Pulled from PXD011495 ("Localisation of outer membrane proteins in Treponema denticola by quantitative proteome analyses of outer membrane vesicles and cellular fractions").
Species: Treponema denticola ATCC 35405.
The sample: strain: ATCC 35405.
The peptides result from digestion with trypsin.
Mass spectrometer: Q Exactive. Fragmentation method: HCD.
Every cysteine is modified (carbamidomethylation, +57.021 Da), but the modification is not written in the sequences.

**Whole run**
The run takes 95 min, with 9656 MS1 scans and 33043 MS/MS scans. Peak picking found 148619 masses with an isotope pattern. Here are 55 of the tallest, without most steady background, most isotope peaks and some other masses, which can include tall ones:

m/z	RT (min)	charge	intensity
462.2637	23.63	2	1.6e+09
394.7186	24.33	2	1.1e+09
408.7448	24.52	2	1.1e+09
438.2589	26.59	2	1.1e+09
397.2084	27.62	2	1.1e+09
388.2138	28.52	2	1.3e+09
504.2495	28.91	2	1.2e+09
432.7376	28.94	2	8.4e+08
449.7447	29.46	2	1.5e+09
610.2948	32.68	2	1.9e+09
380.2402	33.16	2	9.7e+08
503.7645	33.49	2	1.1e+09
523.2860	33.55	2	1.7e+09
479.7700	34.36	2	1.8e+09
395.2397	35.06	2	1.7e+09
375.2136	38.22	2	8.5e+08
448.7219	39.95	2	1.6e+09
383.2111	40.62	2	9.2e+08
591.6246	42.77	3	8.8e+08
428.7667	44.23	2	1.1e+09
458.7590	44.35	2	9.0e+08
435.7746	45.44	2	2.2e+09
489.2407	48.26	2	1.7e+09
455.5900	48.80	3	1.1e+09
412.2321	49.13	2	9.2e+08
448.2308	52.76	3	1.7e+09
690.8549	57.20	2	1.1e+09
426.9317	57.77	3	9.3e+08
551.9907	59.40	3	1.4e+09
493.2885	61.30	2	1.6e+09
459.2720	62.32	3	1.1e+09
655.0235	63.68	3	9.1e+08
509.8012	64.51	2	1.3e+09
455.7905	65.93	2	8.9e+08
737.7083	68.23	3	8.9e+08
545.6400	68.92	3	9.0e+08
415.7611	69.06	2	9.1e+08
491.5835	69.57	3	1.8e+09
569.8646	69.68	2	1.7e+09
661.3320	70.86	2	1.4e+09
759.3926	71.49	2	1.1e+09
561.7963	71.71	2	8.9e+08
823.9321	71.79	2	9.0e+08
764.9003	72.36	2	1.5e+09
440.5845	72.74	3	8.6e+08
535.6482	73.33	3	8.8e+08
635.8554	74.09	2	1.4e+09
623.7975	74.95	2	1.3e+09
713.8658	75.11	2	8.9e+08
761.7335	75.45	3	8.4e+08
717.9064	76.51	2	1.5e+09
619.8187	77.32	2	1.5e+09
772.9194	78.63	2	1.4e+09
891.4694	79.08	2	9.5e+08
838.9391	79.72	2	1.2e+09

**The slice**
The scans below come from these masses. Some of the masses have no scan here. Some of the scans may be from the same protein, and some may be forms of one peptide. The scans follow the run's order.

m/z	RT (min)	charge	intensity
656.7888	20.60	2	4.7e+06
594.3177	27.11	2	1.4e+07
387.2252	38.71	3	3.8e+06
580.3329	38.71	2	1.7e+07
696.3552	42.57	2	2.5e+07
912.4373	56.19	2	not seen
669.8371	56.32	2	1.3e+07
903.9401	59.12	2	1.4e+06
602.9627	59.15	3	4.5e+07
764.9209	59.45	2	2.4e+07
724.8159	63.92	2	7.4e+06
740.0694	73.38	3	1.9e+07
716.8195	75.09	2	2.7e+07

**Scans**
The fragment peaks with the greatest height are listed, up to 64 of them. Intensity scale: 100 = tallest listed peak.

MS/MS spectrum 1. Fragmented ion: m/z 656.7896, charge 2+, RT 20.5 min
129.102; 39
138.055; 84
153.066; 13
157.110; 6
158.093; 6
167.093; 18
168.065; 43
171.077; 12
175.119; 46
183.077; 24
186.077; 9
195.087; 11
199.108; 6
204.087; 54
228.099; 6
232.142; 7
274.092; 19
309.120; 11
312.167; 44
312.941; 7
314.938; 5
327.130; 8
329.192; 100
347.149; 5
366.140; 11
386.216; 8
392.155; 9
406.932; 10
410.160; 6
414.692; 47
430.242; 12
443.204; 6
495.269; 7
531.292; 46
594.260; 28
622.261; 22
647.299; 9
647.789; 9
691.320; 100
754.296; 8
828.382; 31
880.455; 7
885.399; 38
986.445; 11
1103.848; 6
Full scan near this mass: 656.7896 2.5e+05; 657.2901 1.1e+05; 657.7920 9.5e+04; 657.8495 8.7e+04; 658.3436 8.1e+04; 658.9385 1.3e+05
Shortlist: no peptide assigned

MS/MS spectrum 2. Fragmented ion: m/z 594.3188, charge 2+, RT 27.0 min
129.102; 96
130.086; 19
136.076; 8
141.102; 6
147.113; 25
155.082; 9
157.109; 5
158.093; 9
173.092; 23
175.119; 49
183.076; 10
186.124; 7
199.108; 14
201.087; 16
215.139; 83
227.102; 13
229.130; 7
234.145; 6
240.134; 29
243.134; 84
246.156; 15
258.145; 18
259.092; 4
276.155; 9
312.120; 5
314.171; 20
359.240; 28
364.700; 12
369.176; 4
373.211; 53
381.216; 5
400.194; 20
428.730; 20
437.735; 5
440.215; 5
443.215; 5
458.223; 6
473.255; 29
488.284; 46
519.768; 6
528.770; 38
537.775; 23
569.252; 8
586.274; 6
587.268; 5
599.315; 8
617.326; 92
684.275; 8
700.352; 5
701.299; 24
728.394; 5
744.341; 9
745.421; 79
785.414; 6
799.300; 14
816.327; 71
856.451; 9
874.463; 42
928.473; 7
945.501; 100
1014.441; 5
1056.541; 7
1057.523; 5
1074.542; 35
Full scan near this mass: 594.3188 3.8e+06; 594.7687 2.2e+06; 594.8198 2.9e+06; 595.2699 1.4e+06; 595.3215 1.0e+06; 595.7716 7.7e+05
Shortlist: {"IEAEKEELAR": "confident, 99%"}
Protein: TPR domain protein (TDE_1127, Q73NM5)
Fragment ions: 157.109 -> y1-H2O, 158.093 -> y1-NH3, 173.092 -> int(EA-CO), 175.119 -> y1, 183.076 -> int(EA-H2O), 201.087 -> int(EA), 215.139 -> a2, 229.130 -> y2-NH3, 240.134 -> int(EK-H2O), 243.134 -> b2, 246.156 -> y2, 258.145 -> int(EK), 259.092 -> int(EE), 314.171 -> b3, 359.240 -> y3, 364.700 -> y6-NH3 2+, 373.211 -> y6 2+, 428.730 -> y7-H2O 2+, 437.735 -> y7 2+, 443.215 -> b4, 458.223 -> int(EAEK), 473.255 -> y8 2+, 488.284 -> y4, 528.770 -> y9-H2O 2+, 537.775 -> y9 2+, 599.315 -> y5-H2O, 617.326 -> y5, 700.352 -> b6, 728.394 -> y6-NH3, 745.421 -> y6, 856.451 -> y7-H2O, 874.463 -> y7, 928.473 -> y8-NH3, 945.501 -> y8, 1056.541 -> y9-H2O, 1057.523 -> y9-NH3, 1074.542 -> y9
Probable co-eluting peptide: RQDWDDPEK (2+, m/z 594.77): 147.113 -> y1, 276.155 -> y2, 400.194 -> b3, 586.274 -> b4, 701.299 -> b5, 816.327 -> b6

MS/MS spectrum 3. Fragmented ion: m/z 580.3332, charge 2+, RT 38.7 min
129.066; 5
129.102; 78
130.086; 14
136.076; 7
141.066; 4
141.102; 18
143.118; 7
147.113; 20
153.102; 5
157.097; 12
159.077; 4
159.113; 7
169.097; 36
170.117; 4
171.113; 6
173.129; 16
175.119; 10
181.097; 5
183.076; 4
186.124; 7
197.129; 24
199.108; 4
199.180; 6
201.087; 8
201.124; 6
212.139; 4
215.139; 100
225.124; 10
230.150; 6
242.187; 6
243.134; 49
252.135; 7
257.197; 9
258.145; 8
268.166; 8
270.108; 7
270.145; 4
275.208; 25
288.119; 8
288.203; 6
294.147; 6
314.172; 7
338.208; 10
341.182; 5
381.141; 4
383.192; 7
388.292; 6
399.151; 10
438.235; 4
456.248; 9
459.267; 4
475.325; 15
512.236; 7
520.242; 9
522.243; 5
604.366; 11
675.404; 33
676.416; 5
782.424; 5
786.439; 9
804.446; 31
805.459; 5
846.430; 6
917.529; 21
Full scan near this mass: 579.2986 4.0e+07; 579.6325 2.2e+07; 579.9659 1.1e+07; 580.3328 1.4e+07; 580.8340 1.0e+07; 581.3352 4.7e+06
Shortlist: {"ELLEAESIKK": "confident, 99%"}
Protein: TPR domain protein (TDE_1127, Q73NM5)
Fragment ions: 129.102 -> y1-H2O, 130.086 -> y1-NH3, 147.113 -> y1, 173.129 -> int(SI-CO), 183.076 -> int(EA-H2O), 201.087 -> int(EA), 201.124 -> int(SI), 215.139 -> a2, 225.124 -> b2-H2O, 242.187 -> int(IK), 243.134 -> b2, 257.197 -> y2-H2O, 270.108 -> int(AES-H2O), 275.208 -> y2, 288.119 -> int(AES), 314.172 -> int(LEA), 338.208 -> y6 2+, 388.292 -> y3, 459.267 -> y8 2+, 475.325 -> y4, 604.366 -> y5, 675.404 -> y6, 786.439 -> y7-H2O, 804.446 -> y7, 917.529 -> y8

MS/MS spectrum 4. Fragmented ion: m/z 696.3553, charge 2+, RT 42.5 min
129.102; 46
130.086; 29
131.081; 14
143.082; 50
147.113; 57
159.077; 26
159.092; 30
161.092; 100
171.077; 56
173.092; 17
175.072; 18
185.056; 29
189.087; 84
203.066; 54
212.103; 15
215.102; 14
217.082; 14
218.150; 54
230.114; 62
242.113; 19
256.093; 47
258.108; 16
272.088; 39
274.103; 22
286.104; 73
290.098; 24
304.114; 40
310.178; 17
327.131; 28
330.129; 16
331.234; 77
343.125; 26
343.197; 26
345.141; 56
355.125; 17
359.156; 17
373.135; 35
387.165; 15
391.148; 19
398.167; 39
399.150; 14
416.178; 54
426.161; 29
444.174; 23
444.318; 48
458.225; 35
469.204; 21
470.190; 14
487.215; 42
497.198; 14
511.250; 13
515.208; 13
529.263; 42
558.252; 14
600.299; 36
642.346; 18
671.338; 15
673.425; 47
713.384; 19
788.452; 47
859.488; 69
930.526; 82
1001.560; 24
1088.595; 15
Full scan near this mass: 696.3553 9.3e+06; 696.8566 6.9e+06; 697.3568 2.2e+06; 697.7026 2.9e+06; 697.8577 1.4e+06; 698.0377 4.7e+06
Shortlist: {"TSDSAAADTQILAK": "confident, 99%"}
Protein: TPR domain protein (TDE_1127, Q73NM5)
Fragment ions: 129.102 -> y1-H2O, 130.086 -> y1-NH3, 131.081 -> int(SA-CO), 143.082 -> int(AA), 147.113 -> y1, 159.077 -> int(SA), 161.092 -> a2, 171.077 -> b2-H2O, 175.072 -> int(SD-CO), 185.056 -> int(SD-H2O), 189.087 -> b2, 203.066 -> int(SD), 212.103 -> int(TQ-H2O), 217.082 -> int(DT), 218.150 -> y2, 230.114 -> int(TQ), 256.093 -> int(DSA-H2O), 258.108 -> int(AAD), 272.088 -> int(SDS-H2O), 274.103 -> int(DSA), 286.104 -> b3-H2O, 290.098 -> int(SDS), 304.114 -> b3, 327.131 -> int(DTQ-H2O), 331.234 -> y3, 343.197 -> int(TQI), 345.141 -> int(DTQ), 359.156 -> int(AADT), 373.135 -> b4-H2O, 391.148 -> b4, 416.178 -> int(ADTQ), 444.174 -> b5-H2O, 444.318 -> y4, 458.225 -> int(DTQI), 515.208 -> b6-H2O, 673.425 -> y6, 788.452 -> y7, 859.488 -> y8, 930.526 -> y9, 1001.560 -> y10, 1088.595 -> y11

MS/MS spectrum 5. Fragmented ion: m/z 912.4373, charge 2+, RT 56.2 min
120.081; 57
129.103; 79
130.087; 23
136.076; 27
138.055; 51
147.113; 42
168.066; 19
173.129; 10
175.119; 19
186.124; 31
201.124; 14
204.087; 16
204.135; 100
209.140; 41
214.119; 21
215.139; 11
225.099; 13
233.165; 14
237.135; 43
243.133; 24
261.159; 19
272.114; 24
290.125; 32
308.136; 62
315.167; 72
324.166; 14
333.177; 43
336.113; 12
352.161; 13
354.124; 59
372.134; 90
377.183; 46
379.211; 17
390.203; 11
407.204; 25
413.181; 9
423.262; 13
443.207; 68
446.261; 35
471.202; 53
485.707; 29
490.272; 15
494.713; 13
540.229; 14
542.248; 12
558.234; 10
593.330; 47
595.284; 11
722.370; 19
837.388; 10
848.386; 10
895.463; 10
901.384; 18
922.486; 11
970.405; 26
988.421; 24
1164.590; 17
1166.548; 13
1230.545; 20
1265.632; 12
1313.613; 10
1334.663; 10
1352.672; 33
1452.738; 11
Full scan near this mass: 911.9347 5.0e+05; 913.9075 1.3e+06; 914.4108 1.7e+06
Shortlist: {"M[Oxidation]SHVSTGGGASLEFLEGK with an M+1 precursor": "probable, 85%", "MSH[Oxidation]VSTGGGASLEFLEGK with an M+1 precursor": "unlikely, 10%"}
Protein: Phosphoglycerate kinase (pgk, P62421)
Fragment ions (top candidate): 120.081 -> immonium F, 129.103 -> y1-H2O, 130.087 -> y1-NH3, 147.113 -> y1, 173.129 -> int(SL-CO), 186.124 -> y2-H2O, 201.124 -> int(SL), 204.135 -> y2, 209.140 -> int(HV-CO), 215.139 -> int(LE-CO), 225.099 -> int(SH), 233.165 -> int(FL-CO), 237.135 -> int(HV), 243.133 -> int(LE), 261.159 -> int(FL), 308.136 -> b3-CH4SO, 315.167 -> y3-H2O, 324.166 -> int(SHV), 333.177 -> y3, 354.124 -> b3-H2O, 372.134 -> b3, 390.203 -> int(LEF), 407.204 -> b4-CH4SO, 443.207 -> a4, 446.261 -> y4, 471.202 -> b4, 485.707 -> b11-H2O 2+, 494.713 -> b11 2+, 540.229 -> b5-H2O, 542.248 -> b12-H2O 2+, 558.234 -> b5, 593.330 -> y5, 595.284 -> b6-CH4SO, 722.370 -> y6, 837.388 -> b10-CH4SO, 901.384 -> b10, 922.486 -> y8, 970.405 -> b11-H2O, 988.421 -> b11, 1164.590 -> y12, 1166.548 -> b13-CH4SO, 1230.545 -> b13, 1265.632 -> y13, 1313.613 -> b14-CH4SO, 1334.663 -> y14-H2O, 1352.672 -> y14

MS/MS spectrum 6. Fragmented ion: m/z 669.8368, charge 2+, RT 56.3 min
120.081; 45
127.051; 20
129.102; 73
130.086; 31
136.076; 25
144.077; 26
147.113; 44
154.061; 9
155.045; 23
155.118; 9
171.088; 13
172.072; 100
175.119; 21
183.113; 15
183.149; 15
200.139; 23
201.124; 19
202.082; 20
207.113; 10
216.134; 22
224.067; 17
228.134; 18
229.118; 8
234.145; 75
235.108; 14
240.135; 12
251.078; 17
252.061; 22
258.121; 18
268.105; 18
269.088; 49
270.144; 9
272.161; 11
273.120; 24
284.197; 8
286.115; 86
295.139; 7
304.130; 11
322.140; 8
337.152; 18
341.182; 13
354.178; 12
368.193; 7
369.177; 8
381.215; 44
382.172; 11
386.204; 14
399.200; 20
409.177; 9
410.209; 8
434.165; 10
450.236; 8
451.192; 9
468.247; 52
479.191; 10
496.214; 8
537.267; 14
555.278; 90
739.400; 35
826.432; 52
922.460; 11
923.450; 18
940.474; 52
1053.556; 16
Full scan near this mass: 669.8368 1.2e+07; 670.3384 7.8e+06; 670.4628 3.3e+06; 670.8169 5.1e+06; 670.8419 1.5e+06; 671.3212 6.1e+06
Shortlist: {"NGNLNSALSSFSK": "confident, 99%"}
Protein: TPR domain protein (TDE_1127, Q73NM5)
Fragment ions: 120.081 -> immonium F, 129.102 -> y1-H2O, 130.086 -> y1-NH3, 144.077 -> a2, 147.113 -> y1, 154.061 -> b2-H2O, 155.045 -> b2-NH3, 172.072 -> b2, 183.113 -> int(LS-H2O), 200.139 -> int(NL-CO), 201.124 -> int(LS), 202.082 -> int(NS), 207.113 -> int(SF-CO), 216.134 -> y2-H2O, 228.134 -> int(NL), 234.145 -> y2, 235.108 -> int(SF), 258.121 -> a3, 268.105 -> b3-H2O, 269.088 -> b3-NH3, 272.161 -> int(SAL), 273.120 -> int(NSA), 286.115 -> b3, 304.130 -> int(SSF-H2O), 322.140 -> int(SSF), 381.215 -> y3, 382.172 -> b4-NH3, 386.204 -> int(LNSA), 399.200 -> b4, 450.236 -> y4-H2O, 468.247 -> y4, 496.214 -> b5-NH3, 537.267 -> y5-H2O, 555.278 -> y5, 739.400 -> y7, 826.432 -> y8, 922.460 -> y9-H2O, 923.450 -> y9-NH3, 940.474 -> y9, 1053.556 -> y10

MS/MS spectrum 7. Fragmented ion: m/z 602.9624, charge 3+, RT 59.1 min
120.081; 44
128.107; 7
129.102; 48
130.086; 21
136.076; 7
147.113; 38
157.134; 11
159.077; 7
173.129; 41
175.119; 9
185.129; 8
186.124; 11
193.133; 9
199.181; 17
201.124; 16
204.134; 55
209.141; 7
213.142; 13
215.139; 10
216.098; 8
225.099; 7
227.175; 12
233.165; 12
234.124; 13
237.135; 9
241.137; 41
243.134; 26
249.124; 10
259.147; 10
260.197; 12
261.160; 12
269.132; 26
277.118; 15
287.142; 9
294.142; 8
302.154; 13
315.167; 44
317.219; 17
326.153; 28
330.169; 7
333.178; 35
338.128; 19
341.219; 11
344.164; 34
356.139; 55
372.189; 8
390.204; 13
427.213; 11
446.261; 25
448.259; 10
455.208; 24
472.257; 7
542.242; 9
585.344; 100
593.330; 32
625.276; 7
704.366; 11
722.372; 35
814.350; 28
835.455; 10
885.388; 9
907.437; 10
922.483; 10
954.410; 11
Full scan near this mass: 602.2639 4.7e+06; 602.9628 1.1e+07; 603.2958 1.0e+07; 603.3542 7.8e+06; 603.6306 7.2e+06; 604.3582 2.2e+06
Shortlist: {"MSHVSTGGGASLEFLEGK": "confident, 99%"}
Protein: Phosphoglycerate kinase (pgk, P62421)
Fragment ions: 120.081 -> immonium F, 129.102 -> y1-H2O, 130.086 -> y1-NH3, 147.113 -> y1, 159.077 -> int(TG), 173.129 -> int(SL-CO), 186.124 -> y2-H2O, 201.124 -> int(SL), 204.134 -> y2, 209.141 -> int(HV-CO), 215.139 -> int(LE-CO), 216.098 -> int(TGG), 225.099 -> int(SH), 233.165 -> int(FL-CO), 237.135 -> int(HV), 243.134 -> int(LE), 249.124 -> int(EF-CO), 261.160 -> int(FL), 277.118 -> int(EF), 315.167 -> y3-H2O, 330.169 -> int(SLE), 333.178 -> y3, 338.128 -> b3-H2O, 356.139 -> b3, 372.189 -> int(LEF-H2O), 390.204 -> int(LEF), 427.213 -> a4, 446.261 -> y4, 455.208 -> b4, 542.242 -> b5, 593.330 -> y5, 625.276 -> b6-H2O, 704.366 -> y6-H2O, 722.372 -> y6, 814.350 -> b9, 835.455 -> y7, 885.388 -> b10, 922.483 -> y8, 954.410 -> b11-H2O

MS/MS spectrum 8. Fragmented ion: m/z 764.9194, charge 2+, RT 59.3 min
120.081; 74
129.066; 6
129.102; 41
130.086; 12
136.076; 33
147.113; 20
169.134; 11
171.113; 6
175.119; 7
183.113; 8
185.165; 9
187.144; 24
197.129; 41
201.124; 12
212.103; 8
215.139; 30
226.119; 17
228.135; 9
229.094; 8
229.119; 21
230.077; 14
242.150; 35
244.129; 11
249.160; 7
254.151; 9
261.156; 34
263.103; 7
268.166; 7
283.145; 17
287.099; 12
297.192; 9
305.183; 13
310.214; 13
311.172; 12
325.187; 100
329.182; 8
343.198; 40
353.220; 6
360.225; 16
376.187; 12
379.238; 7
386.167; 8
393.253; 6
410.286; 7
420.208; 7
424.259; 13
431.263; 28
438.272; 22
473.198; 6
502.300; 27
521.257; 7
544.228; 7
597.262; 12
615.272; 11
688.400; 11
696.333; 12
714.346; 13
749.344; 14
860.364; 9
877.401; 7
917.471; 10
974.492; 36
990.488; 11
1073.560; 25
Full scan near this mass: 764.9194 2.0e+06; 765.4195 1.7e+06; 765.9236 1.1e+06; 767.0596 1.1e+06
Shortlist: {"GALTIVGGGDSVAAVNK": "confident, 99%"}
Protein: Phosphoglycerate kinase (pgk, P62421)
Fragment ions: 129.066 -> b2, 129.102 -> y1-H2O, 130.086 -> y1-NH3, 147.113 -> y1, 230.077 -> int(GGD), 242.150 -> b3, 244.129 -> y2-NH3, 261.156 -> y2, 287.099 -> int(GGGD), 325.187 -> b4-H2O, 329.182 -> int(SVAA), 343.198 -> b4, 360.225 -> y3, 431.263 -> y4, 438.272 -> b5-H2O, 502.300 -> y5, 688.400 -> y7, 917.471 -> y10, 974.492 -> y11, 1073.560 -> y12

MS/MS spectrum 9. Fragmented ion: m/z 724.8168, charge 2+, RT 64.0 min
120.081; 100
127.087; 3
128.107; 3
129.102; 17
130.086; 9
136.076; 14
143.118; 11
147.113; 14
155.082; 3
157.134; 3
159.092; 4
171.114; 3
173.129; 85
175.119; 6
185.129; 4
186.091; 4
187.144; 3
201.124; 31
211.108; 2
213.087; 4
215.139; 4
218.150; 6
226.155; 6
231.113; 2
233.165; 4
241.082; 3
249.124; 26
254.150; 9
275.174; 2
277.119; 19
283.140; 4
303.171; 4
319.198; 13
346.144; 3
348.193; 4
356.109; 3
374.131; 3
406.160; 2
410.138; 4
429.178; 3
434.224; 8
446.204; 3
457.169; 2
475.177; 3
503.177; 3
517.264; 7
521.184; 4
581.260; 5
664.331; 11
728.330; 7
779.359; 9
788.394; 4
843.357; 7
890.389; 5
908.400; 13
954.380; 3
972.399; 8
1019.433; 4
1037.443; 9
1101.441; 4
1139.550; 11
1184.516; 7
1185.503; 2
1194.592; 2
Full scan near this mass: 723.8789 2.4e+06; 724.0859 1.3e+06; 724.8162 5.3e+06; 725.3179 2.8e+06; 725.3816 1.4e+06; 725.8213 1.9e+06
Shortlist: {"SLFEEDFM[Oxidation]DTAK": "confident, 99%"}
Protein: Phosphoglycerate kinase (pgk, P62421)
Fragment ions: 120.081 -> immonium F, 129.102 -> y1-H2O, 130.086 -> y1-NH3, 147.113 -> y1, 173.129 -> a2, 201.124 -> b2, 218.150 -> y2, 249.124 -> int(FE-CO), 277.119 -> int(FE), 319.198 -> y3, 348.193 -> b3, 406.160 -> int(FEE), 410.138 -> int(DFM[Oxidation]), 434.224 -> y4, 517.264 -> y5-CH4SO, 581.260 -> y5, 664.331 -> y6-CH4SO, 728.330 -> y6, 779.359 -> y7-CH4SO, 843.357 -> y7, 908.400 -> y8-CH4SO, 972.399 -> y8, 1037.443 -> y9-CH4SO, 1101.441 -> y9, 1184.516 -> y10-CH4SO

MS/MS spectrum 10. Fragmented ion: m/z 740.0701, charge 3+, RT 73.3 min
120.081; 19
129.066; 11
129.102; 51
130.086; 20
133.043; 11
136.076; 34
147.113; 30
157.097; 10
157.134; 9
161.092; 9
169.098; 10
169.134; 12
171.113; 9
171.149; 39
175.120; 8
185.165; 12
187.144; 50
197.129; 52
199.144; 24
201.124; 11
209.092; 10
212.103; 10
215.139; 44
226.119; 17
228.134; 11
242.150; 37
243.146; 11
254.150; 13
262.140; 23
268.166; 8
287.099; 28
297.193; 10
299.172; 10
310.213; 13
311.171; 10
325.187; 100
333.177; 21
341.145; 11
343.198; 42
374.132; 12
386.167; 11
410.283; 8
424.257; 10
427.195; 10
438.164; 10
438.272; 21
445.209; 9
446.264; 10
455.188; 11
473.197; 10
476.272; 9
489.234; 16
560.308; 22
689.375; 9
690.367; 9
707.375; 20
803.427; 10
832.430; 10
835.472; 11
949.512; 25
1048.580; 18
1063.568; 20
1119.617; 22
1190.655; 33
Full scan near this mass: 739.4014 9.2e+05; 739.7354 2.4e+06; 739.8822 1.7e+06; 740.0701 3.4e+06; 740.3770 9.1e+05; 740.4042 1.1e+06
Shortlist: {"GALTIVGGGDSVAAVNKFNLADK with an M+1 precursor": "confident, 99%"}
Protein: Phosphoglycerate kinase (pgk, P62421)
Fragment ions: 120.081 -> immonium F, 129.066 -> b2, 129.102 -> y1-H2O, 130.086 -> y1-NH3, 147.113 -> y1, 157.097 -> int(VG), 171.113 -> int(VA), 187.144 -> int(LT-CO), 197.129 -> int(LT-H2O), 215.139 -> int(LT), 228.134 -> int(NL), 242.150 -> b3, 243.146 -> int(NK), 262.140 -> y2, 287.099 -> int(GGGD), 299.172 -> int(NLA), 325.187 -> b4-H2O, 333.177 -> y3, 343.198 -> b4, 438.272 -> b5-H2O, 446.264 -> y4, 560.308 -> y5, 707.375 -> y6, 835.472 -> y7, 949.512 -> y8, 1048.580 -> y9, 1119.617 -> y10, 1190.655 -> y11

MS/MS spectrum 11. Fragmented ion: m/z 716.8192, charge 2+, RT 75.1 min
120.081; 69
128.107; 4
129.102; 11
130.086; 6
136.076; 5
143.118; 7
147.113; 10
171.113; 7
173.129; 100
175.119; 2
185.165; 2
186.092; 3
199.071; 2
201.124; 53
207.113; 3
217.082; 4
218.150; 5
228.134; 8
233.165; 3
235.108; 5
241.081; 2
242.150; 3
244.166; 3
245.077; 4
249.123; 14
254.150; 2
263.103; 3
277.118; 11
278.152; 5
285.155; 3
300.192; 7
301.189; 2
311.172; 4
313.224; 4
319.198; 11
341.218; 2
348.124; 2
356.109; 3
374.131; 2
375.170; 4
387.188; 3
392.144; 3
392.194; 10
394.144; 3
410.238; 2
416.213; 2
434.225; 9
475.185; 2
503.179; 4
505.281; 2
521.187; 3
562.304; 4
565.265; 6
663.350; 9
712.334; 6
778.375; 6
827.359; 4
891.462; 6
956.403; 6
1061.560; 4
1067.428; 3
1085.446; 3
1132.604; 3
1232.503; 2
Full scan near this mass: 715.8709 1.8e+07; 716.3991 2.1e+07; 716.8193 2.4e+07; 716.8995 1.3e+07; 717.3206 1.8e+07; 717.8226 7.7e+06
Relative to scan 9, this peptide measures about 16.00 Da lighter. The peaks in common include that scan's b2, y1, y2, y3 and y4. Shifted by that mass: scan 9's y5 to 565.265, y6 to 712.334, y7 to 827.359, y8 to 956.403, y9 to 1085.446.
Shortlist: {"SLFEEDFMDTAK": "confident, 99%"}
Protein: Phosphoglycerate kinase (pgk, P62421)
Fragment ions: 120.081 -> immonium F, 129.102 -> y1-H2O, 130.086 -> y1-NH3, 147.113 -> y1, 173.129 -> a2, 199.071 -> int(DT-H2O), 201.124 -> b2, 217.082 -> int(DT), 218.150 -> y2, 235.108 -> int(DF-CO), 245.077 -> int(ED), 249.123 -> int(FE-CO), 263.103 -> int(DF), 277.118 -> int(FE), 301.189 -> y3-H2O, 319.198 -> y3, 348.124 -> int(MDT), 392.144 -> int(EDF), 394.144 -> int(DFM), 416.213 -> y4-H2O, 434.225 -> y4, 521.187 -> int(FEED), 565.265 -> y5, 712.334 -> y6, 827.359 -> y7, 956.403 -> y8, 1067.428 -> y9-H2O, 1085.446 -> y9, 1232.503 -> y10

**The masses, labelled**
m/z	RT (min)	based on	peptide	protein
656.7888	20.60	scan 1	unknown	-
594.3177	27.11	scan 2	IEAEKEELAR	TPR domain protein (Q73NM5)
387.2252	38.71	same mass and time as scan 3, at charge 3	ELLEAESIKK	TPR domain protein (Q73NM5)
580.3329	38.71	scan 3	ELLEAESIKK	TPR domain protein (Q73NM5)
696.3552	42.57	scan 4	TSDSAAADTQILAK	TPR domain protein (Q73NM5)
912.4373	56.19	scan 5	M[Oxidation]SHVSTGGGASLEFLEGK with an M+1 precursor (site uncertain)	pgk
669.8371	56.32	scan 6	NGNLNSALSSFSK	TPR domain protein (Q73NM5)
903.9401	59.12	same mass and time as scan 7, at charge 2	MSHVSTGGGASLEFLEGK	pgk
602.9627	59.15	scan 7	MSHVSTGGGASLEFLEGK	pgk
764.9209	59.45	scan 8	GALTIVGGGDSVAAVNK	pgk
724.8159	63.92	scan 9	SLFEEDFM[Oxidation]DTAK	pgk
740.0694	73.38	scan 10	GALTIVGGGDSVAAVNKFNLADK with an M+1 precursor	pgk
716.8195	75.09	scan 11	SLFEEDFMDTAK	pgk

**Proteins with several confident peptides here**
- Scans 2, 3, 4 and 6: 4 peptides of TPR domain protein (TDE_1127, Q73NM5). These scans cover residues 33-56, 80-89 and 268-280 of its 725 residues.
- Scans 5, 7, 8, 9, 10 and 11: 4 peptides of Phosphoglycerate kinase (pgk, P62421). These scans cover residues 259-270 and 368-408 of its 419 residues.